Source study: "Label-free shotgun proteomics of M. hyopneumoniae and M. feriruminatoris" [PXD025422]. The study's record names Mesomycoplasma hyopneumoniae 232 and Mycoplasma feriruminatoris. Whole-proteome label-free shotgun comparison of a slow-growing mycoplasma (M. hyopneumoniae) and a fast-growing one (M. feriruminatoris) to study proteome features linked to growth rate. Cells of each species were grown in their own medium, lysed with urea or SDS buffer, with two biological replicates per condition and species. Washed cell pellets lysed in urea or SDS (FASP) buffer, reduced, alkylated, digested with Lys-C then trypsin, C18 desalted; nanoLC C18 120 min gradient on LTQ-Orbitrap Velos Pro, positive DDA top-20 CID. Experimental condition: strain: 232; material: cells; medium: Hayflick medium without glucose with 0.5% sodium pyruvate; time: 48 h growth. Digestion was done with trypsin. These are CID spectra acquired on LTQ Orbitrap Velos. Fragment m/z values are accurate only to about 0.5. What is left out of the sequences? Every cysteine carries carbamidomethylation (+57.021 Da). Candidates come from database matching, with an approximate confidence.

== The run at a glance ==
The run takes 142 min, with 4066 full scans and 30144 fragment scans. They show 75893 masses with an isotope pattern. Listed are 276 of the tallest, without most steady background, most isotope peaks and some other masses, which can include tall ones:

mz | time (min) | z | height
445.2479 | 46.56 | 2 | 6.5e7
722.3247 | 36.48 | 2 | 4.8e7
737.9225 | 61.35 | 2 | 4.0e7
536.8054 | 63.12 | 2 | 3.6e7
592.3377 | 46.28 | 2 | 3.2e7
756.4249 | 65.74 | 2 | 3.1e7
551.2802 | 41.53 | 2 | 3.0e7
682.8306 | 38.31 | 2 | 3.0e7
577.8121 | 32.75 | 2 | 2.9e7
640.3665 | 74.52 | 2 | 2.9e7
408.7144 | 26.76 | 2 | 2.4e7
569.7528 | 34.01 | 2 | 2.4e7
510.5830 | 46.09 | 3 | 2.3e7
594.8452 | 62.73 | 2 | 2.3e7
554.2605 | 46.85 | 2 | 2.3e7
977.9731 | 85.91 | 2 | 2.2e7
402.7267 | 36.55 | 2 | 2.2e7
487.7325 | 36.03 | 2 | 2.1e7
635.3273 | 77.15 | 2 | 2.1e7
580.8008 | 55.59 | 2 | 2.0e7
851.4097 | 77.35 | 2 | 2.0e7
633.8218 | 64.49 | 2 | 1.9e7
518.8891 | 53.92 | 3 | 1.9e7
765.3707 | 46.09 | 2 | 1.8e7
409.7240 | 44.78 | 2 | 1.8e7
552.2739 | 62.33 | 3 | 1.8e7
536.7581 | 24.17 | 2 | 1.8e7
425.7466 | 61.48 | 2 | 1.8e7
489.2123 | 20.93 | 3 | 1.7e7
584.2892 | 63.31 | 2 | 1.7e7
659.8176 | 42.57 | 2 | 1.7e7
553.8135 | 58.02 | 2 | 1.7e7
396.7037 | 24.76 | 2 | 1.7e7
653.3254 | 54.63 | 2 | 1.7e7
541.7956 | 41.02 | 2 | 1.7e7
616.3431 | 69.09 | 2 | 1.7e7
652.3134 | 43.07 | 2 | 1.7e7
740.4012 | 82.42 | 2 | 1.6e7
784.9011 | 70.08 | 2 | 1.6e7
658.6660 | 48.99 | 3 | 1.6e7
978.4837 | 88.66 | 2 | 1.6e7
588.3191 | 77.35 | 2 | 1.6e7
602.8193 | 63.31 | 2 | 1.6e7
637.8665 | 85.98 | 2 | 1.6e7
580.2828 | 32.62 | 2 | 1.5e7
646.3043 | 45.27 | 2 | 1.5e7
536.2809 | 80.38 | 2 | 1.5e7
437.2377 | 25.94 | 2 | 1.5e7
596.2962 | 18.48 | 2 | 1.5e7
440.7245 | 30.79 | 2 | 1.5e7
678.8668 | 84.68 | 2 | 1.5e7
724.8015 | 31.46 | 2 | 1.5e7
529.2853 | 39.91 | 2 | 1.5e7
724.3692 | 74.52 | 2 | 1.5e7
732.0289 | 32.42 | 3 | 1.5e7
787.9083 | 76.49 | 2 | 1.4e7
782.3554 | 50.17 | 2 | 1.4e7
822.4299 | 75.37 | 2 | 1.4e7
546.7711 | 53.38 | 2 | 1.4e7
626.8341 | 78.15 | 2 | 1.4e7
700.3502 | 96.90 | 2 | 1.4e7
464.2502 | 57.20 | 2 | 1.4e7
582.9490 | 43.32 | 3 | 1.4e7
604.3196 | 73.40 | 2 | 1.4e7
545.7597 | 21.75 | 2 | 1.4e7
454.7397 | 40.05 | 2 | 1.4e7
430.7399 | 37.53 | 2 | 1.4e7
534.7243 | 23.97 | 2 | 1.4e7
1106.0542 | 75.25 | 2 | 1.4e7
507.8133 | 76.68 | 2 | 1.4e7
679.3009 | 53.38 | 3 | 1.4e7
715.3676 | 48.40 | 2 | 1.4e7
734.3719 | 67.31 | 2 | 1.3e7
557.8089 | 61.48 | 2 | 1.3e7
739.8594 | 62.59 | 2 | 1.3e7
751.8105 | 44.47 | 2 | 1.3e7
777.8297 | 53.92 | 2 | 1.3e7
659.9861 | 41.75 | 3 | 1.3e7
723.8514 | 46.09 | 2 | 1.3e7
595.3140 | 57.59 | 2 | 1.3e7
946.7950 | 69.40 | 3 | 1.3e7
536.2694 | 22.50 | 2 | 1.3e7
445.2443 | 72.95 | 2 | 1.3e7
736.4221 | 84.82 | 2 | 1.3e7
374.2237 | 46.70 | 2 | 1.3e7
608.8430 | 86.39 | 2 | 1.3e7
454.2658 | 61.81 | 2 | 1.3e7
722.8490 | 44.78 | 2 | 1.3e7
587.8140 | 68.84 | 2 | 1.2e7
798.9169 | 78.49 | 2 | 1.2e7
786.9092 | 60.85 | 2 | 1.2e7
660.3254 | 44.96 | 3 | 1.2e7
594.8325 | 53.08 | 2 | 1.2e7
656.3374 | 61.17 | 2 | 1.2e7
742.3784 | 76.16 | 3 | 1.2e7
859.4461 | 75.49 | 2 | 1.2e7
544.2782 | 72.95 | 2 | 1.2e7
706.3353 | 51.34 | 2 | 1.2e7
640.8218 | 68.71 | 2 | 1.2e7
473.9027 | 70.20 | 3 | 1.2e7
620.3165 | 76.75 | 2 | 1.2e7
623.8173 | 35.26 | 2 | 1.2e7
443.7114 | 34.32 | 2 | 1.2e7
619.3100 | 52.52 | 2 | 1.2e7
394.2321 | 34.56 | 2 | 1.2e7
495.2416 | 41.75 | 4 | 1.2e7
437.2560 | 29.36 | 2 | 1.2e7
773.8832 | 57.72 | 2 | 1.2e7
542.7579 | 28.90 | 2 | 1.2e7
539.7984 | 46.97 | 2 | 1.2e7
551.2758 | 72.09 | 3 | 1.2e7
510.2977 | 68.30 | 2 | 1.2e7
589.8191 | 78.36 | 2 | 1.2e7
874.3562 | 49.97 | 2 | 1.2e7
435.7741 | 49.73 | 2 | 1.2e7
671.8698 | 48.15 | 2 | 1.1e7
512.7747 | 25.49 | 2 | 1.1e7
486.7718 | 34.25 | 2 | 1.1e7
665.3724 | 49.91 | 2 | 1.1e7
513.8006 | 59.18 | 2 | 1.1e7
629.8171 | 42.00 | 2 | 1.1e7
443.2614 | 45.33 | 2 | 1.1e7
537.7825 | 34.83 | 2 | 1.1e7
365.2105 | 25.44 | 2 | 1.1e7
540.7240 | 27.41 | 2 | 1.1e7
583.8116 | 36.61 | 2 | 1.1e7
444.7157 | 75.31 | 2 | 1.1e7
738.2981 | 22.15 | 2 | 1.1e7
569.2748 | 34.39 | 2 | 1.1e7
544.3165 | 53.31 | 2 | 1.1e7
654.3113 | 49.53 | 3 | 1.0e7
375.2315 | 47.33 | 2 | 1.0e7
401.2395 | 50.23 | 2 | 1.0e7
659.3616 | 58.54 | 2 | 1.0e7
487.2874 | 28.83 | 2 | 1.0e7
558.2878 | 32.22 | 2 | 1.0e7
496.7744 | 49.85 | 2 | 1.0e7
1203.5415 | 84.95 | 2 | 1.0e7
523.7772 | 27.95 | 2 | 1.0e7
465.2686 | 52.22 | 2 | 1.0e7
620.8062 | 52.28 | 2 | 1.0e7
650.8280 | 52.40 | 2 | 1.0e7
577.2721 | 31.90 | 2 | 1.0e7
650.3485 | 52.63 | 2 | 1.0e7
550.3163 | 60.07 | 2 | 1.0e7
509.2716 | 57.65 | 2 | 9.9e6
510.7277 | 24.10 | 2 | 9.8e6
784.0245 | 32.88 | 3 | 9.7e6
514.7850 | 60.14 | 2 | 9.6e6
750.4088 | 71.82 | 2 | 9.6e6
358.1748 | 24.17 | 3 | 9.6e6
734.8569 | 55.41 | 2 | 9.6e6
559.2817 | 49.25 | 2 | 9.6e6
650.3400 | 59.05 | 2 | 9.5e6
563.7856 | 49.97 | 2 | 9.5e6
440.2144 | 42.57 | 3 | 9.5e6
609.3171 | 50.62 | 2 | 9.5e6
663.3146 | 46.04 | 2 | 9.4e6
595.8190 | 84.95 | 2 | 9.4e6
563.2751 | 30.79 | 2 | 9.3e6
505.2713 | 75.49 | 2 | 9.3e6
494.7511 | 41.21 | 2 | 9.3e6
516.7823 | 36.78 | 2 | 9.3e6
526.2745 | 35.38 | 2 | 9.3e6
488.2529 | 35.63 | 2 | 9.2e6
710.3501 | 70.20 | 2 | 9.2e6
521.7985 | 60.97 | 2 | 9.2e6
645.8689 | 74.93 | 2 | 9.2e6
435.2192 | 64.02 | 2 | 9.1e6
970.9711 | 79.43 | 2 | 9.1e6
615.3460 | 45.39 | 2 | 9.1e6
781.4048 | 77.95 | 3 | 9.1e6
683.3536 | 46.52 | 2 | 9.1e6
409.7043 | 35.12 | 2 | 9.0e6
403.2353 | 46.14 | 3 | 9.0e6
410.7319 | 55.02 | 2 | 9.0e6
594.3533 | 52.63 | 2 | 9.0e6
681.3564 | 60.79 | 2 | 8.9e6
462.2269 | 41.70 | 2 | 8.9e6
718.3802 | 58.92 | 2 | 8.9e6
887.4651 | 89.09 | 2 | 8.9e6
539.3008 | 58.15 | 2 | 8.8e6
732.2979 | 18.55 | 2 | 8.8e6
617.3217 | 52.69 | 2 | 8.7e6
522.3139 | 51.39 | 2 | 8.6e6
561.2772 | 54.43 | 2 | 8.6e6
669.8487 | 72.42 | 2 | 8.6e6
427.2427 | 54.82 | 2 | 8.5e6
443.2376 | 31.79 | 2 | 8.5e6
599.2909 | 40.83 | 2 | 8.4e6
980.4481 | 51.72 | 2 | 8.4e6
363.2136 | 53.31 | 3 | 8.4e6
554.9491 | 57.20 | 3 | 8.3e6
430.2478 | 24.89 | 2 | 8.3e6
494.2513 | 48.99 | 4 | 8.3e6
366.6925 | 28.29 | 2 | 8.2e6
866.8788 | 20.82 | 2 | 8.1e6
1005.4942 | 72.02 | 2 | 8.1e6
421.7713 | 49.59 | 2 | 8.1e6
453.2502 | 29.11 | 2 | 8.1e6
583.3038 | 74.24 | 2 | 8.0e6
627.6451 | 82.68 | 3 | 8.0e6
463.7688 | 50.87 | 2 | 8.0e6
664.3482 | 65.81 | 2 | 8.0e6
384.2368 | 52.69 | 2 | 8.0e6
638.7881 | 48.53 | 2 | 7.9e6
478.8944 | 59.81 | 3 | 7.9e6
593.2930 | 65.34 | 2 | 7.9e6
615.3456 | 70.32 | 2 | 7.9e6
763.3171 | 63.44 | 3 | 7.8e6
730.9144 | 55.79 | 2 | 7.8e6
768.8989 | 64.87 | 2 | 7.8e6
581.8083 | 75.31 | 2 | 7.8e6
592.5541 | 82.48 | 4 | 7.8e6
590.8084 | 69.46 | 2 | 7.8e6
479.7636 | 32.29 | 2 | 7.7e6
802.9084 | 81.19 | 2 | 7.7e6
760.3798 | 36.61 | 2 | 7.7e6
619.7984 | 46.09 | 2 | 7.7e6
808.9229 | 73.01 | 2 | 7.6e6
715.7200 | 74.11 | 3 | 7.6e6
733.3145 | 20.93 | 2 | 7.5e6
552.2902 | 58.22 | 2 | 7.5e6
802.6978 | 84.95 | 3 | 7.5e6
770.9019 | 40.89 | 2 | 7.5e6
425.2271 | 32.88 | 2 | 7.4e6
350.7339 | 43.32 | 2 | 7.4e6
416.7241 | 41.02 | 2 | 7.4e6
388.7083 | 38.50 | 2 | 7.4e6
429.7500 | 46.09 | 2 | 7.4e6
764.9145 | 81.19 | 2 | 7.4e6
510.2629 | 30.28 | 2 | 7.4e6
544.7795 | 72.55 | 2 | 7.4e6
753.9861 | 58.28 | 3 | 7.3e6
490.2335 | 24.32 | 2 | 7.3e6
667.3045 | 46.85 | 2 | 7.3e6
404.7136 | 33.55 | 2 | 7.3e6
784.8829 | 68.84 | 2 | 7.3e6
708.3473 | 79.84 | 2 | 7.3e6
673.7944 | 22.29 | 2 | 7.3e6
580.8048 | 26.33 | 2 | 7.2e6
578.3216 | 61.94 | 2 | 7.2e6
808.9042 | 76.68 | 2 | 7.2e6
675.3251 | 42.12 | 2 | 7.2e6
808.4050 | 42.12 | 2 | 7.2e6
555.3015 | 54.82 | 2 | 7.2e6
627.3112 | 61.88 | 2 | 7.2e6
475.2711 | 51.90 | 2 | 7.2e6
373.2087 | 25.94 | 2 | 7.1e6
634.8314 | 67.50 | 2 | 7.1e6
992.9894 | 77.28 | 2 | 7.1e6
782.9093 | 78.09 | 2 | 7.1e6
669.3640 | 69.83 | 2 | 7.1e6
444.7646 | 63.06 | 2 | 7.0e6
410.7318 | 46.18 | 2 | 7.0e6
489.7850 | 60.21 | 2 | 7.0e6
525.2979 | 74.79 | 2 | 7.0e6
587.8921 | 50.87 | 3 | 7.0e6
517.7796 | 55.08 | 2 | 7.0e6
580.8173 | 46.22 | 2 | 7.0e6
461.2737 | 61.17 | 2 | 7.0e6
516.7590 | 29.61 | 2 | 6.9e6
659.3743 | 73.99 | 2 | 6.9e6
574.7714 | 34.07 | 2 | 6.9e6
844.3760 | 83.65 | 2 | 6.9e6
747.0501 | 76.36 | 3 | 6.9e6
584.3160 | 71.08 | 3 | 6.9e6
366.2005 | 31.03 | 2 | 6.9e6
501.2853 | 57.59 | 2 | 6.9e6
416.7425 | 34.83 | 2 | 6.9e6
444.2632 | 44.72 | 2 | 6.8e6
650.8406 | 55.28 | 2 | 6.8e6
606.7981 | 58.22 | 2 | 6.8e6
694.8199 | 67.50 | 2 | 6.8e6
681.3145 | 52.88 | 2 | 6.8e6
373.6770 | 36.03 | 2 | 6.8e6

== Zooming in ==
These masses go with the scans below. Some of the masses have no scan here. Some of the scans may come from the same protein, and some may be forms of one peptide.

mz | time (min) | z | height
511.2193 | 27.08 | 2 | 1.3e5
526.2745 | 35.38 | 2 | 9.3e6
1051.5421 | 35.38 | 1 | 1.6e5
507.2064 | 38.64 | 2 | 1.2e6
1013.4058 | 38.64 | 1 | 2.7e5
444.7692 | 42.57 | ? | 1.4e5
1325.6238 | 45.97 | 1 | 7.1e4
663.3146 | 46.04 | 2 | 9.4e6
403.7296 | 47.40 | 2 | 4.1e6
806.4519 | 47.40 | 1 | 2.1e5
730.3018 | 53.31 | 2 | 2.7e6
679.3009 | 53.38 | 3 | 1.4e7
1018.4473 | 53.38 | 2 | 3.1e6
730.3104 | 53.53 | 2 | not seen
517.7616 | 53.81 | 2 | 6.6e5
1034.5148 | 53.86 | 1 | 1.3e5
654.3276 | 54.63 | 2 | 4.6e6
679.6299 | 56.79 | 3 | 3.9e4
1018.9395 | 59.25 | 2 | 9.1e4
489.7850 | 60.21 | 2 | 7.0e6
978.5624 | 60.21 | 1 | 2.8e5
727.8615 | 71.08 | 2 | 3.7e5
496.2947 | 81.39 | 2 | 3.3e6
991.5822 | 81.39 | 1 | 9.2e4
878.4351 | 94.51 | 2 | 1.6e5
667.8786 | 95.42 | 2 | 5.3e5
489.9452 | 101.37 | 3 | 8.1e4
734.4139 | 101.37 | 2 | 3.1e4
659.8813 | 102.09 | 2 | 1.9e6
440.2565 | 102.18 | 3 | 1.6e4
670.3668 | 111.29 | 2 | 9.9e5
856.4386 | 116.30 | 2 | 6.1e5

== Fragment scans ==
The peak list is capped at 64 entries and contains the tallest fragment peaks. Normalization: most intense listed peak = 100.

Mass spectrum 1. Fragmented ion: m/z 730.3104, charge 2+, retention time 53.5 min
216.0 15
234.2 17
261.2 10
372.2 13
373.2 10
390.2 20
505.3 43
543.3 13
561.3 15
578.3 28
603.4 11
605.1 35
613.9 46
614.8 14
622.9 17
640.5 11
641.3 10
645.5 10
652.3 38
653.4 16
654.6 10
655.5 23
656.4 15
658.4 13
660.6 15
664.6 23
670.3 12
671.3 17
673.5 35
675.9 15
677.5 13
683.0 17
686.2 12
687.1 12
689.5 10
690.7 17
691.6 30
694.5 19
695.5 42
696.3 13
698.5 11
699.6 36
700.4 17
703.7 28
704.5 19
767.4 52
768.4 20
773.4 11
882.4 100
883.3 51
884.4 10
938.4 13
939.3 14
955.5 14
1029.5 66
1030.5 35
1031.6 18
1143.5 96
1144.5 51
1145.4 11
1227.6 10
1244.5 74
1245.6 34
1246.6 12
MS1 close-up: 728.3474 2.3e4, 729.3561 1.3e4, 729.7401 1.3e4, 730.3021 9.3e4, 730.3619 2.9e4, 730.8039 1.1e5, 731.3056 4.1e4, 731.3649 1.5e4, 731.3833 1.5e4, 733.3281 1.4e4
Assignments: y2 +NK 261.2, y3 +E 390.2, y4 +D 505.3, y5 +F 652.3, y6 +D 767.4, y7 +D 882.4, y8 +F 1029.5, y9 +N 1143.5, y10 +T 1244.5, y10²⁺ 622.9, y11²⁺ +T 673.5, b2 +NT 216.0, b5 +TNF 578.3, b8 +DDF 955.5, y3-H2O 372.2, b5-NH3 561.3, b8-NH3 938.4, y5 M+1 653.4, y6 M+1 768.4, y7 M+1 883.3, y8 M+1 1030.5, y9 M+1 1144.5, y10 M+1 1245.6
Matches:
1. NTTNFDDFDENK, probability 90%
Source protein: Surface lipoprotein (p65, Q5ZZN0, Mesomycoplasma hyopneumoniae)

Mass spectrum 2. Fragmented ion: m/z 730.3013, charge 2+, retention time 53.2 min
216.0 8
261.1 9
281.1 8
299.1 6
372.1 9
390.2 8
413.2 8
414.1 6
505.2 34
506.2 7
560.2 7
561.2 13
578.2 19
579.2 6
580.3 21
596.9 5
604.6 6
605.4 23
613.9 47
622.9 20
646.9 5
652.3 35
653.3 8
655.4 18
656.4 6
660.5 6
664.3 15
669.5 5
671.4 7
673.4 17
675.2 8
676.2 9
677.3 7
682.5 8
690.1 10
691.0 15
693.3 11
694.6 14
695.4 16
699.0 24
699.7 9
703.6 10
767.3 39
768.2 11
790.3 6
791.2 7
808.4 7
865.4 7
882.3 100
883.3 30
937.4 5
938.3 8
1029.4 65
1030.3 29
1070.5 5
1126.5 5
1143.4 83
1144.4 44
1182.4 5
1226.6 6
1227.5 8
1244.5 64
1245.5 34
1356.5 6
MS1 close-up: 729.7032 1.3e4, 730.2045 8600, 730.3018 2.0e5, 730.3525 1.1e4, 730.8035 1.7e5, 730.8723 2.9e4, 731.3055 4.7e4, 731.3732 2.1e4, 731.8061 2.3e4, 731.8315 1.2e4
The same precursor as scan 1 and at about the same time. Shared peaks include that scan's y5, y6, y7, y8, y9, y10, y10²⁺ and y11²⁺.
Assignments: y2 +NK 261.1, y3 +E 390.2, y4 +D 505.2, y5 +F 652.3, y6 +D 767.3, y7 +D 882.3, y8 +F 1029.4, y9 +N 1143.4, y10 +T 1244.5, y10²⁺ 622.9, y11²⁺ +T 673.4, b2 +NT 216.0, b5 +TNF 578.2, b6 +D 693.3, b7 +D 808.4, b9 +FD 1070.5, y3-H2O 372.1, y7-NH3 865.4, y9-NH3 1126.5, y10-H2O 1226.6, y10-NH3 1227.5, y10-H2O²⁺ 613.9, y11-H2O²⁺ 664.3, b3-H2O 299.1, b4-H2O 413.2, b5-H2O 560.2, b5-NH3 561.2, b6-H2O 675.2, b6-NH3 676.2, b7-H2O 790.3, b7-NH3 791.2, b8-H2O 937.4, b8-NH3 938.3, b10-NH3 1182.4, y4 M+1 506.2, b5 M+1 579.2, y5 M+1 653.3, y6 M+1 768.2, y7 M+1 883.3, y8 M+1 1030.3, y9 M+1 1144.4, y10 M+1 1245.5
Matches:
1. NTTNFDDFDENK, probability 99%
Source protein: Surface lipoprotein (p65, Q5ZZN0, Mesomycoplasma hyopneumoniae)

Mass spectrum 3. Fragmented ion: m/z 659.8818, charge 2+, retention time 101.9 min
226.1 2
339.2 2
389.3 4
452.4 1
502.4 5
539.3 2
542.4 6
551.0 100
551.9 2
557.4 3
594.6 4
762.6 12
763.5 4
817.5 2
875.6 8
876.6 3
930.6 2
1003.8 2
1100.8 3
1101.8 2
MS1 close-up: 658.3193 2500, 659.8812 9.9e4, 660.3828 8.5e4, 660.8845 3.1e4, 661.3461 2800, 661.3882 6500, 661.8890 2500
Assignments: y3 +TLR 389.3, y4 +L 502.4, y6 +LF 762.6, y7 +I 875.6, y9 +PQ 1100.8, y9²⁺ 551.0, y10²⁺ +S 594.6, b5 557.4, b7 +LF 817.5, b8 +L 930.6, b5-H2O 539.3, y6 M+1 763.5, y7 M+1 876.6, y9 M+1 1101.8
Matches:
1. MSPQILFLTLR, probability 99%
Source protein: Surface lipoprotein (p65, Q5ZZN0, Mesomycoplasma hyopneumoniae)

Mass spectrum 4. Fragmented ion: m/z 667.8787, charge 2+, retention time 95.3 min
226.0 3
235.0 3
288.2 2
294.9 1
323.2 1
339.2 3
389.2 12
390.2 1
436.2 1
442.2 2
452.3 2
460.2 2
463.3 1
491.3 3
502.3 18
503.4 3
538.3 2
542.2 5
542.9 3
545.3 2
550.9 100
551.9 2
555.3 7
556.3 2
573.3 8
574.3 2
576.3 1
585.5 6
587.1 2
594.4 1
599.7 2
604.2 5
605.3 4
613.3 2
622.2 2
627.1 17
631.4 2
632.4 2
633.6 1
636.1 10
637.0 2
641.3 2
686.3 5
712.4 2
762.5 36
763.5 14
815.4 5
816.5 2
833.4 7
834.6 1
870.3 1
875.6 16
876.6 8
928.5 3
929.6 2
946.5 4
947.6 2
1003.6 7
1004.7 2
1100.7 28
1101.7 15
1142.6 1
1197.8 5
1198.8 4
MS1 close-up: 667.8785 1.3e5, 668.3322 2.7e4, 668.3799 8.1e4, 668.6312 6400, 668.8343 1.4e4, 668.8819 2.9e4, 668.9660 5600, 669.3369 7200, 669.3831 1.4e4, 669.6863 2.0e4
Against scan 3, this peptide measures about 15.99 Da heavier. The peaks in common include that scan's y3, y4, y6, y7, y9 and y9²⁺. Moved by the same mass: scan 3's b5 to 573.3, b7 to 833.4, b8 to 946.5.
Assignments: y2 +LR 288.2, y3 +T 389.2, y4 +L 502.3, y6 +LF 762.5, y7 +I 875.6, y8 +Q 1003.6, y9 +P 1100.7, y9²⁺ 550.9, b2 +M(ox)S 235.0, b4 +PQ 460.2, b5 +I 573.3, b6 +L 686.3, b7 +F 833.4, b8 +L 946.5, y5-H2O 631.4, y5-NH3 632.4, b5-H2O 555.3, b7-H2O 815.4, b8-H2O 928.5, b10-H2O 1142.6, a5 545.3, y3 M+1 390.2, y4 M+1 503.4, b5 M+1 574.3, y5-NH3 M+1 633.6, y6 M+1 763.5, b7-H2O M+1 816.5, y7 M+1 876.6, b8-H2O M+1 929.6, b8 M+1 947.6, y8 M+1 1004.7, y9 M+1 1101.7
Matches:
1. M(ox)SPQILFLTLR, probability 99%
Source protein: Surface lipoprotein (p65, Q5ZZN0, Mesomycoplasma hyopneumoniae)

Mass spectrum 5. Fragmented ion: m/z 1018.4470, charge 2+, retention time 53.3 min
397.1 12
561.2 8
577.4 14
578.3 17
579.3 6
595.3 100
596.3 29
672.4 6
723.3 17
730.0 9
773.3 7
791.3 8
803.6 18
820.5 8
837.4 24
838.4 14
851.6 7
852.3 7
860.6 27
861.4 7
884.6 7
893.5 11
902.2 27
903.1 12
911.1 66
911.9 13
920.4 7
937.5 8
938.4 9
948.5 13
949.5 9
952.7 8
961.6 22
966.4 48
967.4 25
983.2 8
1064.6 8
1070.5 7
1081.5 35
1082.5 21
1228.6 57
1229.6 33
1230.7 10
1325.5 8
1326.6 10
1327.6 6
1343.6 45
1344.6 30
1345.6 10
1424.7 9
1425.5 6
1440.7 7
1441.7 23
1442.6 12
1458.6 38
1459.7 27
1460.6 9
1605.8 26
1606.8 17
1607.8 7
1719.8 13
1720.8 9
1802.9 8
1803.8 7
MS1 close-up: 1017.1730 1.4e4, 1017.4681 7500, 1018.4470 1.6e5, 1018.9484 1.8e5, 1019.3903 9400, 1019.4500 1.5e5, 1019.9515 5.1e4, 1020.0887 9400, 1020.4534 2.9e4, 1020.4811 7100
Compared with scan 1, the neutral mass is about 576.27 Da heavier. Recurring here: that scan's b5. Moved by the same mass: scan 1's y2 to 837.4 (y7 here), y3 to 966.4 (y8 here), y4 to 1081.5 (y9 here), y5 to 1228.6 (y10 here), y6 to 1343.6 (y11 here).
Assignments: y3 +YSK 397.1, y5 +PT 595.3, y6 +K 723.3, y7 +N 837.4, y8 +E 966.4, y9 +D 1081.5, y10 +F 1228.6, y11 +D 1343.6, y11²⁺ 672.4, y12 +D 1458.6, y12²⁺ 730.0, y13 +F 1605.8, y13²⁺ 803.6, y14 +N 1719.8, y14²⁺ 860.6, y15²⁺ +T 911.1, y16²⁺ +T 961.6, b5 578.3, b9 1070.5, y5-H2O 577.4, y8-H2O 948.5, y11-H2O 1325.5, y11-NH3 1326.6, y12-H2O 1440.7, b5-NH3 561.2, b7-NH3 791.3, b8-NH3 938.4, b12-NH3 1424.7, b15²⁺ or y15-H2O²⁺ 902.2, b12 or y12-NH3 1441.7, b15 or y15-H2O 1802.9, b5 M+1 579.3, y5 M+1 596.3, y7 M+1 838.4, y8-H2O M+1 949.5, y8 M+1 967.4, y9 M+1 1082.5, y10 M+1 1229.6, y11-NH3 M+1 1327.6, y11 M+1 1344.6, b12-NH3 M+1 1425.5, y12 M+1 1459.7, y13 M+1 1606.8, y14 M+1 1720.8
Matches:
1. NTTNFDDFDENKPTYSK, probability 99%
Source protein: Surface lipoprotein (p65, Q5ZZN0, Mesomycoplasma hyopneumoniae)

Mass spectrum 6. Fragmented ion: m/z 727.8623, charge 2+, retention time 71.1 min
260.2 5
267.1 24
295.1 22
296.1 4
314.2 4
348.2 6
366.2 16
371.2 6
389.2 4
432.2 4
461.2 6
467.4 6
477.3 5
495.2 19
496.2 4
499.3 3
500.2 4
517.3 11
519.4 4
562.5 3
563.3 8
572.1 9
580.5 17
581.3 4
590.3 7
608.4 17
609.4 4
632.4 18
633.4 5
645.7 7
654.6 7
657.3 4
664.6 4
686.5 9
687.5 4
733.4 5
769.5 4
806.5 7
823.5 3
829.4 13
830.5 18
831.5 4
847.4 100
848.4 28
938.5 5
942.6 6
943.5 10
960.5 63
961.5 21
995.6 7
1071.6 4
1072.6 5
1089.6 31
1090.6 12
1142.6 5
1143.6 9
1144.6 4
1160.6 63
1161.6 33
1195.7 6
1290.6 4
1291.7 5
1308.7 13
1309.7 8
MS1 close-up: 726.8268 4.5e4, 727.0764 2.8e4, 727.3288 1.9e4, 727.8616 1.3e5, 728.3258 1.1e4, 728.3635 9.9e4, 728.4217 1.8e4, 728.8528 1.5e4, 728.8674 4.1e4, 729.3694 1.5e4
Assignments: y2 +IK 260.2, y3 +E 389.2, y4 +Q 517.3, y5 +D 632.4, y6 +T 733.4, y7 +N 847.4, y8 +L 960.5, y9 +E 1089.6, y10 +A 1160.6, b2 +FF 295.1, b3 +A 366.2, b4 +E 495.2, b5 +L 608.4, b7 +NT 823.5, b8 +D 938.5, b10 +QE 1195.7, b11 +I 1308.7, y3-H2O 371.2, y4-H2O 499.3, y4-NH3 500.2, y7-H2O 829.4, y7-NH3 830.5, y8-H2O 942.6, y8-NH3 943.5, y9-H2O 1071.6, y9-NH3 1072.6, y10-H2O 1142.6, y10-NH3 1143.6, b3-H2O 348.2, b4-H2O 477.3, b5-H2O 590.3, b7-NH3 806.5, b11-NH3 1291.7, a2 267.1, a4 467.4, b4 M+1 496.2, b5 M+1 609.4, y5 M+1 633.4, y7-NH3 M+1 831.5, y7 M+1 848.4, y8 M+1 961.5, y9 M+1 1090.6, y10-NH3 M+1 1144.6, y10 M+1 1161.6, b11 M+1 1309.7
Matches:
1. FFAELNTDQEIK, probability 99%
Source protein: Surface lipoprotein (p65, Q5ZZN0, Mesomycoplasma hyopneumoniae)

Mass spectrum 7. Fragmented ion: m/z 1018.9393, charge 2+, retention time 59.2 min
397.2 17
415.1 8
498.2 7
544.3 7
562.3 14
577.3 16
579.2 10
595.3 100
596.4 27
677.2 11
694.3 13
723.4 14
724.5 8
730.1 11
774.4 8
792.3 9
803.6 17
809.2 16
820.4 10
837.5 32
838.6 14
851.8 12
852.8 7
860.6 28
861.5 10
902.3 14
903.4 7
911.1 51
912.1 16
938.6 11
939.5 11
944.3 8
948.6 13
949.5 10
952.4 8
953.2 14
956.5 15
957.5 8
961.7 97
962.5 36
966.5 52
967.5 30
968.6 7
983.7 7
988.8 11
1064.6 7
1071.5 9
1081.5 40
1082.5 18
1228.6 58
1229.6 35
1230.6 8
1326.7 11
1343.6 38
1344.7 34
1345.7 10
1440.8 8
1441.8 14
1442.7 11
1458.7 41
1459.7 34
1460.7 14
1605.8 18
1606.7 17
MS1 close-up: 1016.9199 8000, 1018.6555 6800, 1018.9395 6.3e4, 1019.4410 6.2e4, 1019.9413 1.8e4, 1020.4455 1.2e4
Against scan 5, the neutral mass is about 0.98 Da heavier. Shared peaks include that scan's y11, y12, y12²⁺, y13, y13²⁺, y14²⁺, y15²⁺ and y16²⁺.
Assignments: y3 +YSK 397.2, y4 +T 498.2, y5 +P 595.3, y6 +K 723.4, y7 +N 837.5, y8 +E 966.5, y9 +D 1081.5, y10 +F 1228.6, y11 +D 1343.6, y12 +D 1458.7, y12²⁺ 730.1, y13 +F 1605.8, y13²⁺ 803.6, y14²⁺ +N 860.6, y15²⁺ +T 911.1, y16²⁺ +T 961.7, b5 579.2, b6 +D 694.3, b7 +D 809.2, b8 +F 956.5, b9 +D 1071.5, y5-H2O 577.3, y7-NH3 820.4, y11-NH3 1326.7, y12-H2O 1440.8, y16-H2O²⁺ 952.4, b4-NH3 415.1, b5-NH3 562.3, b6-NH3 677.2, b7-NH3 792.3, y5 M+1 596.4, y6 M+1 724.5, y7 M+1 838.6, b8 M+1 957.5, y8 M+1 967.5, y9 M+1 1082.5, y10 M+1 1229.6, y11 M+1 1344.7, y12 M+1 1459.7, y13 M+1 1606.7
Matches:
1. N(deam)TTNFDDFDENKPTYSK, probability 65%
2. NTTN(deam)FDDFDENKPTYSK, probability 30%
Localization is not certain.
Source protein: Surface lipoprotein (p65, Q5ZZN0, Mesomycoplasma hyopneumoniae)

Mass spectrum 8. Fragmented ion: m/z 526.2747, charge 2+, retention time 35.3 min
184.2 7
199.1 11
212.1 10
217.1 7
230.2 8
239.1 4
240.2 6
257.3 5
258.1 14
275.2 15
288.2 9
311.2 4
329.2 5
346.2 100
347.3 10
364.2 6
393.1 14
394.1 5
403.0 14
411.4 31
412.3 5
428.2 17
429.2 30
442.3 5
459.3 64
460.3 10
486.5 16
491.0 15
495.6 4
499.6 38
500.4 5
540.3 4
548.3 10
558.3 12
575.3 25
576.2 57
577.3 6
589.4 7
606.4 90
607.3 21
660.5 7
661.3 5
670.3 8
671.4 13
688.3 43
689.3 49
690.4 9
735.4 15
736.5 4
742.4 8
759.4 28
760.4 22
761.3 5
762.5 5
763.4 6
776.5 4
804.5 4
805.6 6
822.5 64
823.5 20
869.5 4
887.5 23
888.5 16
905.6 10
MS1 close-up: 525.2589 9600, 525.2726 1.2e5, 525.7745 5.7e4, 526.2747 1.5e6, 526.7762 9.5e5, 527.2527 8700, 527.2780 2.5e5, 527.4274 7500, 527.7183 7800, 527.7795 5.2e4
Assignments: y2 +QK 275.2, y3 +A 346.2, y4 +I 459.3, y5 +F 606.4, y6 +E 735.4, y7 +S 822.5, b8 905.6, y2-H2O 257.3, y2-NH3 258.1, y3-NH3 329.2, y4-NH3 442.3, y5-NH3 589.4, y7-H2O 804.5, b2-H2O 212.1, b4-H2O 428.2, b4-NH3 429.2, b5-H2O 575.3, b5-NH3 576.2, b6-H2O 688.3, b6-NH3 689.3, b7-H2O 759.4, b8-H2O 887.5, b2 or y4²⁺ 230.2, y4 M+1 460.3, b5-NH3 M+1 577.3, y5 M+1 607.3, b6-NH3 M+1 690.4, y6 M+1 736.5, y7 M+1 823.5, b8-H2O M+1 888.5
Matches:
1. QTSEFIAQK, probability 99%
Source protein: Surface lipoprotein (p65, Q5ZZN0, Mesomycoplasma hyopneumoniae)

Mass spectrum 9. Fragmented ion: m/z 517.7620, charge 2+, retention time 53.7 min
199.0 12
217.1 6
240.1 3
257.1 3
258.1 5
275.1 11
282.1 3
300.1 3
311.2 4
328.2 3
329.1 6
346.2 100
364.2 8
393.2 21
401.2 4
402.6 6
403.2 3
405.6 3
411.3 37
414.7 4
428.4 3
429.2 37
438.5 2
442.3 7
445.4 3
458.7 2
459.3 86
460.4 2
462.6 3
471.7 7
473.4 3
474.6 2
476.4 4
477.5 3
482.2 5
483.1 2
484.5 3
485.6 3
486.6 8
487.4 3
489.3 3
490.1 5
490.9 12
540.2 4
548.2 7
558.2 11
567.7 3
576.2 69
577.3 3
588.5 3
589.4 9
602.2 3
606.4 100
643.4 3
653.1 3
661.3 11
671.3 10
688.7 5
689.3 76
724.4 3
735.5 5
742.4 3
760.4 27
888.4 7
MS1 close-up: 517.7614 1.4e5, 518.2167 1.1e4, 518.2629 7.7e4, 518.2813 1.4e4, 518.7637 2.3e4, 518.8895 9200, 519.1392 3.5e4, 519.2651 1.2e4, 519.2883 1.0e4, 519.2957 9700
Compared with scan 8, the neutral mass is about 17.03 Da lighter. Shared peaks include that scan's y2, y3, y4, y5 and y6. Moved by the same mass: that scan's b8 to 888.4.
Assignments: y2 +QK 275.1, y3 +A 346.2, y4 +I 459.3, y5 +F 606.4, y6 +E 735.5, b3 +(pyro)-QTS 300.1, b4 +E 429.2, b5 +F 576.2, b6 +I 689.3, b7 +A 760.4, b8 +Q 888.4, y2-NH3 258.1, y3-H2O 328.2, y3-NH3 329.1, y4-NH3 442.3, y5-NH3 589.4, b3-H2O 282.1, b5-H2O 558.2, b6-H2O 671.3, b7-H2O 742.4, a4 401.2, a5 548.2, a6 661.3, y4 M+1 460.4, b5 M+1 577.3
Matches:
1. (pyro)-QTSEFIAQK, probability 99%
Source protein: Surface lipoprotein (p65, Q5ZZN0, Mesomycoplasma hyopneumoniae)

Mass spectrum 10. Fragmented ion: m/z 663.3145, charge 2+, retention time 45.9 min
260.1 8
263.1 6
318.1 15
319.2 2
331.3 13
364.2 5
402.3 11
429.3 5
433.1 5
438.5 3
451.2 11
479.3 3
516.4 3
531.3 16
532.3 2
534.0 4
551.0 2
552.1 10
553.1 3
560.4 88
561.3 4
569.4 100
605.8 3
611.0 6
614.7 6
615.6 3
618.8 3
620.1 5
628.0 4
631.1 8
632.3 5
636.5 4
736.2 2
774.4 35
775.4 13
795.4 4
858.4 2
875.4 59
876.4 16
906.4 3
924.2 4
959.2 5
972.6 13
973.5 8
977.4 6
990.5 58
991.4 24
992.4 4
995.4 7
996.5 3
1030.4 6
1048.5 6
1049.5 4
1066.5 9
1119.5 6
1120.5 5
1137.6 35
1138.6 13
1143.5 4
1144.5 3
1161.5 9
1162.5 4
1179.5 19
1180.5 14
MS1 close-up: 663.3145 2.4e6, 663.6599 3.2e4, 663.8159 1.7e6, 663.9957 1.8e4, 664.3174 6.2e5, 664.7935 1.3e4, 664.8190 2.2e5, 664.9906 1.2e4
Assignments: y2 +IK 260.1, y3 +A 331.3, y4 +A 402.3, y5 +E 531.3, y7 +DQ 774.4, y8 +T 875.4, y9 +D 990.5, y10 +F 1137.6, y10²⁺ 569.4, b4 451.2, b5 +T 552.1, b7 +DQ 795.4, b8 +E 924.2, b9 +A 995.4, b10 +A 1066.5, b11 +I 1179.5, y8-NH3 858.4, y9-H2O 972.6, y10-H2O 1119.5, y10-H2O²⁺ 560.4, b3-H2O 318.1, b4-H2O 433.1, b8-H2O 906.4, b9-H2O 977.4, b10-H2O 1048.5, b11-H2O 1161.5, y5 M+1 532.3, b5 M+1 553.1, y7 M+1 775.4, y8 M+1 876.4, y9-H2O M+1 973.5, y9 M+1 991.4, b9 M+1 996.5, y10 M+1 1138.6, b11 M+1 1180.5
Matches:
1. STFDTDQEAAIK, probability 99%
Source protein: Surface lipoprotein (p65, Q5ZZN0, Mesomycoplasma hyopneumoniae)

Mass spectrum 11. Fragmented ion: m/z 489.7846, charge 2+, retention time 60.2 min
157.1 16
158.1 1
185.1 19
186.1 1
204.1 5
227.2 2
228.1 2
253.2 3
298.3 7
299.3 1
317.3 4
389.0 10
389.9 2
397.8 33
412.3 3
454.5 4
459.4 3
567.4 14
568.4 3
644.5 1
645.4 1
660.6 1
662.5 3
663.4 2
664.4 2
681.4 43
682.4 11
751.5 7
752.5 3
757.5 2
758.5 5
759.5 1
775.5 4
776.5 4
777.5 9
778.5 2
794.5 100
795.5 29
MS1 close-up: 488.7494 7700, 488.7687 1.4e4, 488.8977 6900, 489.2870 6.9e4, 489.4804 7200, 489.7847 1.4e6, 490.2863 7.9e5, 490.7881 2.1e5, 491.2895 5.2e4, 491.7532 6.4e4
Assignments: y2 +GK 204.1, y3 +L 317.3, y5 +SY 567.4, y6 +N 681.4, y7 +I 794.5, y7²⁺ 397.8, y8²⁺ +I 454.5, b2 +AI 185.1, b3 +I 298.3, b4 +N 412.3, b6 +SY 662.5, b7 +L 775.5, y6-NH3 664.4, y7-NH3 777.5, y7-H2O²⁺ 389.0, b7-H2O 757.5, b7-NH3 758.5, a2 157.1, y5 M+1 568.4, y6 M+1 682.4, b7-NH3 M+1 759.5, y7-NH3 M+1 778.5, y7 M+1 795.5
Matches:
1. AIINSYLGK, probability 99%
Source protein: Surface lipoprotein (p65, Q5ZZN0, Mesomycoplasma hyopneumoniae)

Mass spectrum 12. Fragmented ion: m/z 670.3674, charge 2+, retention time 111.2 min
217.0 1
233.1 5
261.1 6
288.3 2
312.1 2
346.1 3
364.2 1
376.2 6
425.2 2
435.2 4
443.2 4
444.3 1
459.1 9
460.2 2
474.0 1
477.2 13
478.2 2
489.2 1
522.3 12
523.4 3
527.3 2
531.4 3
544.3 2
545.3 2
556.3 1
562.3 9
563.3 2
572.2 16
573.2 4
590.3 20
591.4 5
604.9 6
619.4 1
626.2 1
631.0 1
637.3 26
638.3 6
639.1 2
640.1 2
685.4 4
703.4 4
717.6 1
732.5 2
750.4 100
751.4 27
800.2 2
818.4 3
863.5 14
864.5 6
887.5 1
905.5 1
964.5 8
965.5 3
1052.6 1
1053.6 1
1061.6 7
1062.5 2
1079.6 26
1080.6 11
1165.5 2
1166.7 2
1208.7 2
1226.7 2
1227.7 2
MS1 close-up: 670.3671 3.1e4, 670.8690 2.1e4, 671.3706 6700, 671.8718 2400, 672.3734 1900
Assignments: y3 +FIR 435.2, y4 +S 522.3, y5 +D 637.3, y6 +I 750.4, y7 +I 863.5, y8 +T 964.5, y9 +D 1079.6, b2 +IF 261.1, b3 +D 376.2, b4 +T 477.2, b5 +I 590.3, b6 +I 703.4, b7 +D 818.4, b8 +S 905.5, b10 +FI 1165.5, y6-H2O 732.5, y9-H2O 1061.6, y9-H2O²⁺ 531.4, y10-H2O²⁺ 604.9, b4-H2O 459.1, b5-H2O 572.2, b6-H2O 685.4, a2 233.1, a5 562.3, b4-H2O M+1 460.2, b4 M+1 478.2, y4 M+1 523.4, b5-H2O M+1 573.2, b5 M+1 591.4, y5 M+1 638.3, y6 M+1 751.4, y7 M+1 864.5, y8 M+1 965.5, y9 M+1 1080.6
Matches:
1. IFDTIIDSFIR, probability 99%
Source protein: Surface lipoprotein (p65, Q5ZZN0, Mesomycoplasma hyopneumoniae)

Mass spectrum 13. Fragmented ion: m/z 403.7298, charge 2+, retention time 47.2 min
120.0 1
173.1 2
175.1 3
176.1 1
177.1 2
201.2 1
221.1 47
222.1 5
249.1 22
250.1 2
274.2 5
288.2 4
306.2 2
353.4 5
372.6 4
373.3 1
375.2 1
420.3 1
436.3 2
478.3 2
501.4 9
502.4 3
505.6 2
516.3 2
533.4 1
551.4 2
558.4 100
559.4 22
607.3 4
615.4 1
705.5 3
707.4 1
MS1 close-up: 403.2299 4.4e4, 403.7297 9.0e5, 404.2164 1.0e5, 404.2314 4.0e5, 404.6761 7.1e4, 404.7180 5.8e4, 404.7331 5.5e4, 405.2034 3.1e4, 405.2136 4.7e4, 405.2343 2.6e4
Assignments: y1 +R 175.1, y2 +V 274.2, y4 +NI 501.4, y5 +G 558.4, y6 +F 705.5, y6²⁺ 353.4, b2 +TF 249.1, b4 +GN 420.3, b3-H2O 288.2, b5-NH3 516.3, a2 221.1, y4 M+1 502.4, y5 M+1 559.4
Matches:
1. TFGNIVR, probability 99%
Source protein: Surface lipoprotein (p65, Q5ZZN0, Mesomycoplasma hyopneumoniae)

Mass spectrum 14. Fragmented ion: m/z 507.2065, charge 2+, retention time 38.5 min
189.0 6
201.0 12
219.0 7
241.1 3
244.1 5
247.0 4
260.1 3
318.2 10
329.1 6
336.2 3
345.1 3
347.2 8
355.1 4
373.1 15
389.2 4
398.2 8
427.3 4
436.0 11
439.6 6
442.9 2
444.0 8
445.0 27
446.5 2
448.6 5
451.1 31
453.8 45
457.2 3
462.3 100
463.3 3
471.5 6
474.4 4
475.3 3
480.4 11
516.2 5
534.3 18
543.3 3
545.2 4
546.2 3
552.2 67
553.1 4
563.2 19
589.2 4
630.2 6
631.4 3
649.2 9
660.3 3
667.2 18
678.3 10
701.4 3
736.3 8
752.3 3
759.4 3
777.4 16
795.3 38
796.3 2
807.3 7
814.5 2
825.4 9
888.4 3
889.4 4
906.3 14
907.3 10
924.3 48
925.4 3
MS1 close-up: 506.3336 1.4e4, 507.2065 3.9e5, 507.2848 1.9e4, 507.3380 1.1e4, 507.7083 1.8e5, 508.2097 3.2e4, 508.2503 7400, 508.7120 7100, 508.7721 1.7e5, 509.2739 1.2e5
Relative to scan 10, the neutral mass is about 312.22 Da lighter. Recurring here: scan 10's b4, b5, b7 and b8. Shifted by that mass: that scan's y5 to 219.0 (y2 here), y7 to 462.3 (y4 here), y8 to 563.2 (y5 here), y9 to 678.3 (y6 here), y10 to 825.4 (y7 here).
Assignments: y2 +EA 219.0, y3 +Q 347.2, y4 +D 462.3, y5 +T 563.2, y6 +D 678.3, y7 +F 825.4, b2 +ST 189.0, b3 +F 336.2, b4 +D 451.1, b5 +T 552.2, b6 +D 667.2, b7 +Q 795.3, b8 +E 924.3, y2-H2O 201.0, y3-H2O 329.1, y5-H2O 545.2, y6-H2O 660.3, y7-H2O 807.3, b3-H2O 318.2, b5-H2O 534.3, b6-H2O 649.2, b7-H2O 777.4, b8-H2O 906.3, y4 M+1 463.3, b5 M+1 553.1, b7 M+1 796.3, b8 M+1 925.4
Matches:
1. STFDTDQEA, probability 99%
Source protein: Surface lipoprotein (p65, Q5ZZN0, Mesomycoplasma hyopneumoniae)

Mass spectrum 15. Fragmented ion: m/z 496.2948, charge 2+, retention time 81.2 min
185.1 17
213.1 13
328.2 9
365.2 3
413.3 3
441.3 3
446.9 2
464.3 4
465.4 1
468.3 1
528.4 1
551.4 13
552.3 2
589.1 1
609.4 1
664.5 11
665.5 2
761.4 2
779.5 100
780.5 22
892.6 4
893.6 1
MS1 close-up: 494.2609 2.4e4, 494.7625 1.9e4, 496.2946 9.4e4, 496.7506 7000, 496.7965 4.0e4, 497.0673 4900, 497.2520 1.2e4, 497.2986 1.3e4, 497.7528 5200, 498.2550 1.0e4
Assignments: y3 +FAK 365.2, y4 +V 464.3, y5 +S 551.4, y6 +L 664.5, y7 +D 779.5, y8 +I 892.6, y8²⁺ 446.9, b2 +VI 213.1, b3 +D 328.2, b4 +L 441.3, b5 +S 528.4, y7-H2O 761.4, b6-H2O 609.4, a2 185.1, a4 413.3, y4 M+1 465.4, y5 M+1 552.3, y6 M+1 665.5, y7 M+1 780.5, y8 M+1 893.6
Matches:
1. VIDLSVFAK, probability 99%
Source protein: Surface lipoprotein (p65, Q5ZZN0, Mesomycoplasma hyopneumoniae)

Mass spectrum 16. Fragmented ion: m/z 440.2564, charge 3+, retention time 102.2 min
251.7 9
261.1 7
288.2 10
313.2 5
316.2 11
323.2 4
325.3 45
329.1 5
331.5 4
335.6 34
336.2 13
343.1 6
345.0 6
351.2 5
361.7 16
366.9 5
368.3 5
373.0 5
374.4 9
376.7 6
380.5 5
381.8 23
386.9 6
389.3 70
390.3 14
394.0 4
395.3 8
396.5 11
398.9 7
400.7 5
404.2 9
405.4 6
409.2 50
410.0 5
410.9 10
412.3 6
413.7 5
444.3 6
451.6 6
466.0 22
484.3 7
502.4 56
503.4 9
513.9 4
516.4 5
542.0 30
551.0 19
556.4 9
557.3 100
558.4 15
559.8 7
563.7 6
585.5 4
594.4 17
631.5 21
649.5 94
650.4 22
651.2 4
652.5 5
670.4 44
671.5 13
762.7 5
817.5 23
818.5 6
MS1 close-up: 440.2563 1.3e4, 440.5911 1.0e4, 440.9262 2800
The same neutral mass as scan 3, at another charge and at about the same time. Recurring here: scan 3's b5, b7, y3, y4, y6, y9²⁺ and y10²⁺.
Assignments: y2 +LR 288.2, y3 +T 389.3, y4 +L 502.4, y4²⁺ 251.7, y5 +F 649.5, y5²⁺ 325.3, y6 +L 762.7, y6²⁺ 381.8, y9²⁺ +PQI 551.0, y10²⁺ +S 594.4, b3 +MSP 316.2, b4 +Q 444.3, b5 +I 557.3, b6 +L 670.4, b6²⁺ 335.6, b7 +F 817.5, b7²⁺ 409.2, b8²⁺ +L 466.0, b9²⁺ +T 516.4, y9-H2O²⁺ 542.0, y3 M+1 390.3, y4 M+1 503.4, b5 M+1 558.4, y5 M+1 650.4, b6 M+1 671.5, b7 M+1 818.5
Matches:
1. MSPQILFLTLR, probability 99%
Source protein: Surface lipoprotein (p65, Q5ZZN0, Mesomycoplasma hyopneumoniae)

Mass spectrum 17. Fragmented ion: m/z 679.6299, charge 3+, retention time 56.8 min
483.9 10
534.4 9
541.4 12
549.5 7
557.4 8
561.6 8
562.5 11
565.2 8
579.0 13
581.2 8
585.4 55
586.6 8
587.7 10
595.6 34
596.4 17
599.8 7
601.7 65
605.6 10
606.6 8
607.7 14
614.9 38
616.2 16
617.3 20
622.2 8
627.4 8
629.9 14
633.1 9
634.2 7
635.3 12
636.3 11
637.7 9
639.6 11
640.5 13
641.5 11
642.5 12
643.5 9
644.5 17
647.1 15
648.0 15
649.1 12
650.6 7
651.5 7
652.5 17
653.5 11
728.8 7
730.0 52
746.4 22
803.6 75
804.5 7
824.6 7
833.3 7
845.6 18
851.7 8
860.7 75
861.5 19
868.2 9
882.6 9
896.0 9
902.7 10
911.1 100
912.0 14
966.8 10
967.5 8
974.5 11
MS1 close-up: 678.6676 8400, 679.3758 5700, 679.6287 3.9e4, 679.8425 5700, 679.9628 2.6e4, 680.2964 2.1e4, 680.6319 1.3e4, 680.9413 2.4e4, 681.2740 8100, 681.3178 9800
Assignments: y8²⁺ 483.9, y9²⁺ +D 541.4, y10²⁺ +F 614.9, y12²⁺ +DD 730.0, y13²⁺ +F 803.6, y14²⁺ +N(deam) 860.7, y15²⁺ +T 911.1
Matches:
1. NTTN(deam)FDDFDENKPTYSK, probability 45%
2. N(deam)TTNFDDFDENKPTYSK, probability 40%
3. NTTNFDDFDEN(deam)KPTYSK, probability 5%
Localization is not certain.
Source protein: Surface lipoprotein (p65, Q5ZZN0, Mesomycoplasma hyopneumoniae)

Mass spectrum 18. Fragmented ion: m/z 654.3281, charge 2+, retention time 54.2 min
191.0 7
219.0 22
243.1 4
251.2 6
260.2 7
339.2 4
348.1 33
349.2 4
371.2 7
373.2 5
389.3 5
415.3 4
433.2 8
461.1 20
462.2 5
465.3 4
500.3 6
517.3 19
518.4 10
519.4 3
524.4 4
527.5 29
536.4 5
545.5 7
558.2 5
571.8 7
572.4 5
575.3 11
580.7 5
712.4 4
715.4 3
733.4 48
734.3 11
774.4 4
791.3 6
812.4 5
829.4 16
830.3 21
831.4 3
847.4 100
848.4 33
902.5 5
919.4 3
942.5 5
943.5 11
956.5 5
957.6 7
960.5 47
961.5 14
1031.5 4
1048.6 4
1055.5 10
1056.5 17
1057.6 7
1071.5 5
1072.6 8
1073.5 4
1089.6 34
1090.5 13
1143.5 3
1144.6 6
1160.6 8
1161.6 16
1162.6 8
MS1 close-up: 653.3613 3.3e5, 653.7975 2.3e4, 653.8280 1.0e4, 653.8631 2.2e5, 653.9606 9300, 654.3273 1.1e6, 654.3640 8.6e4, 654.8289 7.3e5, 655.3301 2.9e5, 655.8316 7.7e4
Relative to scan 6, the neutral mass is about 147.07 Da lighter. Shared peaks include scan 6's y2, y3, y4, y6, y7, y8, y9 and y10. Moved by the same mass: that scan's b3 to 219.0 (b2 here), b4 to 348.1 (b3 here), b5 to 461.1 (b4 here), b8 to 791.3 (b7 here), b10 to 1048.6 (b9 here).
Assignments: y2 +IK 260.2, y3 +E 389.3, y4 +Q 517.3, y6 +TD 733.4, y7 +N 847.4, y8 +L 960.5, y9 +E 1089.6, y10 +A 1160.6, b2 +FA 219.0, b3 +E 348.1, b4 +L 461.1, b5 +N 575.3, b7 +TD 791.3, b8 +Q 919.4, b9 +E 1048.6, b10 +I 1161.6, y2-NH3 243.1, y3-H2O 371.2, y4-NH3 500.3, y6-H2O 715.4, y7-H2O 829.4, y7-NH3 830.3, y8-H2O 942.5, y8-NH3 943.5, y9-H2O 1071.5, b5-NH3 558.2, b7-NH3 774.4, b8-NH3 902.5, b9-NH3 1031.5, b10-NH3 1144.6, a2 191.0, a4 433.2, b4 M+1 462.2, y6 M+1 734.3, y7-NH3 M+1 831.4, y7 M+1 848.4, y8 M+1 961.5, y9 M+1 1090.5, b10 M+1 1162.6
Matches:
1. FAELNTDQEIK, probability 99%
Source protein: Surface lipoprotein (p65, Q5ZZN0, Mesomycoplasma hyopneumoniae)

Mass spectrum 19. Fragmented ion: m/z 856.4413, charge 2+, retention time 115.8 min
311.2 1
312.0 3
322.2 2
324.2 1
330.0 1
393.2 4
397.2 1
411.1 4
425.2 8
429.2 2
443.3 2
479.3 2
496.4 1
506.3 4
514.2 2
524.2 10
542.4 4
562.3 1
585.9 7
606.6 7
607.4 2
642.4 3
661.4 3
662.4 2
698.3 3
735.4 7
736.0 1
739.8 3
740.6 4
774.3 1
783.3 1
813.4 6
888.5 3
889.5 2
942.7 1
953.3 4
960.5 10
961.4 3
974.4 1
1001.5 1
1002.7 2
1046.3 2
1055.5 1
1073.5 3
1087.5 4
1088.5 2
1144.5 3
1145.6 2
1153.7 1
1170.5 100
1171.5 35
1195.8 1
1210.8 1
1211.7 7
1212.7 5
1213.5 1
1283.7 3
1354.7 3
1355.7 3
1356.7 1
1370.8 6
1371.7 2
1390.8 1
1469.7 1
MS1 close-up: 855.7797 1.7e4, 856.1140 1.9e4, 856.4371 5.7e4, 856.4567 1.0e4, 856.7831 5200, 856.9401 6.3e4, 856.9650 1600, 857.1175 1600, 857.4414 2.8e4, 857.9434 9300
Assignments: y2 +FR 322.2, y5 +NFD 698.3, y6 +D 813.4, y7 +F 960.5, y8 +I 1073.5, y9 +P 1170.5, y9²⁺ 585.9, y10 +L 1283.7, y10²⁺ 642.4, y11 +S 1370.8, y12²⁺ +V 735.4, b4 429.2, b5 +L 542.4, b4-H2O 411.1, b5-H2O 524.2, y7 M+1 961.4, y9 M+1 1171.5, y11 M+1 1371.7
Matches:
1. EIVSLPIFDNFDFR, probability 99%
Source protein: Surface lipoprotein (p65, Q5ZZN0, Mesomycoplasma hyopneumoniae)

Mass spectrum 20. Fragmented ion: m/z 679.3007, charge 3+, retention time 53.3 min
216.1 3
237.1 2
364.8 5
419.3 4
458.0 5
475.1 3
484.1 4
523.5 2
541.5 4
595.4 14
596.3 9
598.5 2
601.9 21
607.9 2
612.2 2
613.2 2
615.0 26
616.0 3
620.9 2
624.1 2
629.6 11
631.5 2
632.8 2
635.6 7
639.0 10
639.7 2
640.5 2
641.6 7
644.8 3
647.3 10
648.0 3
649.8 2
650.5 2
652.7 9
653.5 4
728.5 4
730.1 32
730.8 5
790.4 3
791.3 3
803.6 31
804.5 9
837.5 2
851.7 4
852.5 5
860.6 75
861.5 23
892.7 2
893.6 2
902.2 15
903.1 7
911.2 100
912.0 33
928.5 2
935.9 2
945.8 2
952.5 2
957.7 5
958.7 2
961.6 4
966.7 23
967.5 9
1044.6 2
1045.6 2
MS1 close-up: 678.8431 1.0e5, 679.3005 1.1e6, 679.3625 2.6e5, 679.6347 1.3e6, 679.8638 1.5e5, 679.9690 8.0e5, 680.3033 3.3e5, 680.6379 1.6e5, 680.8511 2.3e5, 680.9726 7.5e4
Same neutral mass as scan 5, at another charge and at about the same time. Recurring here: that scan's y5, y7, y8, y12²⁺, y13²⁺, y14²⁺, y15²⁺ and y16²⁺.
Assignments: y5 595.4, y7 +NK 837.5, y7²⁺ 419.3, y8 +E 966.7, y9²⁺ +D 541.5, y10²⁺ +F 615.0, y12²⁺ +DD 730.1, y13²⁺ +F 803.6, y14²⁺ +N 860.6, y15²⁺ +T 911.2, y16²⁺ +T 961.6, b7-H2O 790.4, b7-NH3 791.3, b15²⁺ or y15-H2O²⁺ 902.2, y8 M+1 967.5
Matches:
1. NTTNFDDFDENKPTYSK, probability 99%
Source protein: Surface lipoprotein (p65, Q5ZZN0, Mesomycoplasma hyopneumoniae)

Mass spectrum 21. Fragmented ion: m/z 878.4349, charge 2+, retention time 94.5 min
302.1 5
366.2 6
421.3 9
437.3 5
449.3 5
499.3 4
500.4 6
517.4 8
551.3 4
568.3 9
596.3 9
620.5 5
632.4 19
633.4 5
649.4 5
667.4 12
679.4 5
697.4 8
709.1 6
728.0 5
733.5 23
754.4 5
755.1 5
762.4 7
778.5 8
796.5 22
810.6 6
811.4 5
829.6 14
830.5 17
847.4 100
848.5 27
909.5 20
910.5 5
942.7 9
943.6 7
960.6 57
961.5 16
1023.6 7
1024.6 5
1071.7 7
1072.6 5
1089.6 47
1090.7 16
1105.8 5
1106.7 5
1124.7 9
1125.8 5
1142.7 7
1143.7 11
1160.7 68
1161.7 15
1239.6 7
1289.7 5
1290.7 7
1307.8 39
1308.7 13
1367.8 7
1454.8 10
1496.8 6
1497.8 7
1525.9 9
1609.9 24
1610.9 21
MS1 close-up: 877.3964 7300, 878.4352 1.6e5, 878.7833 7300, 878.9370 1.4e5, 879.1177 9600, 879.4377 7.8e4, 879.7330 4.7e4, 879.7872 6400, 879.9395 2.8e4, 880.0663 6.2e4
Relative to scan 6, this peptide measures about 301.15 Da heavier. Shared peaks include that scan's y4, y5, y6, y7, y8, y9 and y10. Moved by the same mass: scan 6's b2 to 596.3 (b5 here), b3 to 667.4 (b6 here), b4 to 796.5 (b7 here), b5 to 909.5 (b8 here), b7 to 1124.7 (b10 here).
Assignments: y4 517.4, y5 +D 632.4, y6 +T 733.5, y7 +N 847.4, y8 +L 960.6, y9 +E 1089.6, y10 +A 1160.7, y11 +F 1307.8, y12 +F 1454.8, y12²⁺ 728.0, y13 +A 1525.9, b3 +MVA 302.1, b4 +F 449.3, b5 +F 596.3, b6 +A 667.4, b7 +E 796.5, b8 +L 909.5, b9 +N 1023.6, b10 +T 1124.7, b11 +D 1239.6, b12 +Q 1367.8, b13 +E 1496.8, b14 +I 1609.9, y4-H2O 499.3, y4-NH3 500.4, y7-H2O 829.6, y7-NH3 830.5, y9-H2O 1071.7, y10-H2O 1142.7, y11-H2O 1289.7, y11-NH3 1290.7, b6-H2O 649.4, b7-H2O 778.5, b10-H2O 1106.7, a4 421.3, a5 568.3, y5 M+1 633.4, y7 M+1 848.5, b8 M+1 910.5, y8 M+1 961.5, b9 M+1 1024.6, y9 M+1 1090.7, b10 M+1 1125.8, y10 M+1 1161.7, y11 M+1 1308.7, b14 M+1 1610.9
Matches:
1. MVAFFAELNTDQEIK, probability 99%
Source protein: Surface lipoprotein (p65, Q5ZZN0, Mesomycoplasma hyopneumoniae)

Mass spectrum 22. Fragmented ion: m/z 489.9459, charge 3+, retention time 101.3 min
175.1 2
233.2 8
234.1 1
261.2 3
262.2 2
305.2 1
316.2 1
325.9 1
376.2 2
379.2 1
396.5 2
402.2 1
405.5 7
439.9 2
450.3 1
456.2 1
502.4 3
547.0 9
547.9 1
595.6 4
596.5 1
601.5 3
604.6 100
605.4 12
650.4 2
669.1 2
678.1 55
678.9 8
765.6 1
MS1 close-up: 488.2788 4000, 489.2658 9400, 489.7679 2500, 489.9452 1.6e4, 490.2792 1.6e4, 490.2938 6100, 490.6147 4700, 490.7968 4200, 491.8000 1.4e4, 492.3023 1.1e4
Assignments: y9²⁺ 547.0, y10²⁺ +D 604.6, y11²⁺ +F 678.1, b2 +IF 261.2, y10-H2O²⁺ 595.6, y11-H2O²⁺ 669.1, a2 233.2
Matches:
1. IFDTIIDSFIRK, probability 99%
Source protein: Surface lipoprotein (p65, Q5ZZN0, Mesomycoplasma hyopneumoniae)

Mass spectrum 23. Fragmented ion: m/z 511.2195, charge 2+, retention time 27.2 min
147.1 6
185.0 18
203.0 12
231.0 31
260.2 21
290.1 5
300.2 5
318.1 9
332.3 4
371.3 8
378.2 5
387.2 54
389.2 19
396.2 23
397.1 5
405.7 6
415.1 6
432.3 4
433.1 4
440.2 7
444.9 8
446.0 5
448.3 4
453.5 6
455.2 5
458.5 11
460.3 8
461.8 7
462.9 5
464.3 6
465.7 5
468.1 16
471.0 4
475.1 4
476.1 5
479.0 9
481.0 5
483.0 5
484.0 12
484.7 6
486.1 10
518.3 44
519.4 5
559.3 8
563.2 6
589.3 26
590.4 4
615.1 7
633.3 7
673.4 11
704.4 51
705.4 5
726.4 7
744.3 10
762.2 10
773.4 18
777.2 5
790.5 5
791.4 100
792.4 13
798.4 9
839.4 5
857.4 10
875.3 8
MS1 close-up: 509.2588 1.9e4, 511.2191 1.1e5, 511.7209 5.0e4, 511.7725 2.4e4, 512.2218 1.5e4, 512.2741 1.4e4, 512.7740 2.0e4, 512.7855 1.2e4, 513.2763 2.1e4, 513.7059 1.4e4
Assignments: y1 +K 147.1, y2 +L 260.2, y3 +E 389.2, y4 +E 518.3, y5 +A 589.3, y6 +N(deam) 704.4, y7 +S 791.4, y7²⁺ 396.2, b2 +DD 231.0, b3 +S 318.1, b4 +N(deam) 433.1, b6 +AE 633.3, b7 +E 762.2, b8 +L 875.3, y3-H2O 371.3, y7-H2O 773.4, y7-H2O²⁺ 387.2, b3-H2O 300.2, b4-H2O 415.1, b5-H2O 486.1, b6-H2O 615.1, b7-H2O 744.3, b8-H2O 857.4, a2 203.0, a3 290.1, y4 M+1 519.4, y5 M+1 590.4, y6 M+1 705.4, y7 M+1 792.4
Matches:
1. DDSN(deam)AEELK, probability 99%
Source protein: Surface lipoprotein (p65, Q5ZZN0, Mesomycoplasma hyopneumoniae)

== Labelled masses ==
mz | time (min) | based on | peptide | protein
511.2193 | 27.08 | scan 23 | DDSN(deam)AEELK | p65
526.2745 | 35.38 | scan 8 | QTSEFIAQK | p65
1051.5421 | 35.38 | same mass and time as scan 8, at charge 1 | QTSEFIAQK | p65
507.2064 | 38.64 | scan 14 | STFDTDQEA | p65
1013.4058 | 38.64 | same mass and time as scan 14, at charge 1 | STFDTDQEA | p65
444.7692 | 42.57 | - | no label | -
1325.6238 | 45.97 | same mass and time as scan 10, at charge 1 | STFDTDQEAAIK | p65
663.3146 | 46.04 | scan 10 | STFDTDQEAAIK | p65
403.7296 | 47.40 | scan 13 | TFGNIVR | p65
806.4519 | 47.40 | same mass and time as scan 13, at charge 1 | TFGNIVR | p65
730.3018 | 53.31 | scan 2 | NTTNFDDFDENK | p65
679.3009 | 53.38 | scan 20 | NTTNFDDFDENKPTYSK | p65
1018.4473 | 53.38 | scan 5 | NTTNFDDFDENKPTYSK | p65
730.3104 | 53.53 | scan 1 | NTTNFDDFDENK | p65
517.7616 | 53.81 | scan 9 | (pyro)-QTSEFIAQK | p65
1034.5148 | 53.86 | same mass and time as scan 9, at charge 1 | (pyro)-QTSEFIAQK | p65
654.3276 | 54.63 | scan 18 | FAELNTDQEIK | p65
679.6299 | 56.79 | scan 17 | NTTN(deam)FDDFDENKPTYSK (site uncertain) | p65
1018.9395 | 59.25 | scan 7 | N(deam)TTNFDDFDENKPTYSK (site uncertain) | p65
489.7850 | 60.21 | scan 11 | AIINSYLGK | p65
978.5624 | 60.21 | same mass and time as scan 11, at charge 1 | AIINSYLGK | p65
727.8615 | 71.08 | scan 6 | FFAELNTDQEIK | p65
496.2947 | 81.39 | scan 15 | VIDLSVFAK | p65
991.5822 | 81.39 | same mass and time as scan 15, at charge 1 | VIDLSVFAK | p65
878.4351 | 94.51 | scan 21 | MVAFFAELNTDQEIK | p65
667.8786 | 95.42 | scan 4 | M(ox)SPQILFLTLR | p65
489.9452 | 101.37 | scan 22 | IFDTIIDSFIRK | p65
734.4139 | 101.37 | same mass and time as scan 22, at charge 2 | IFDTIIDSFIRK | p65
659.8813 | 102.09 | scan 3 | MSPQILFLTLR | p65
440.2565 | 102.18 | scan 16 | MSPQILFLTLR | p65
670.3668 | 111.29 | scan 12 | IFDTIIDSFIR | p65
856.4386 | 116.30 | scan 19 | EIVSLPIFDNFDFR | p65

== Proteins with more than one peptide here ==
- Scans 1, 2, 3, 4, 5, 6, 7, 8, 9, 10, 11, 12, 13, 14, 15, 16, 17, 18, 19, 20, 21, 22 and 23: 16 peptides of Surface lipoprotein (p65, Q5ZZN0, Mesomycoplasma hyopneumoniae). These scans cover residues 349-383, 397-417, 422-442, 454-462, 488-514 and 518-528 of its 627 residues.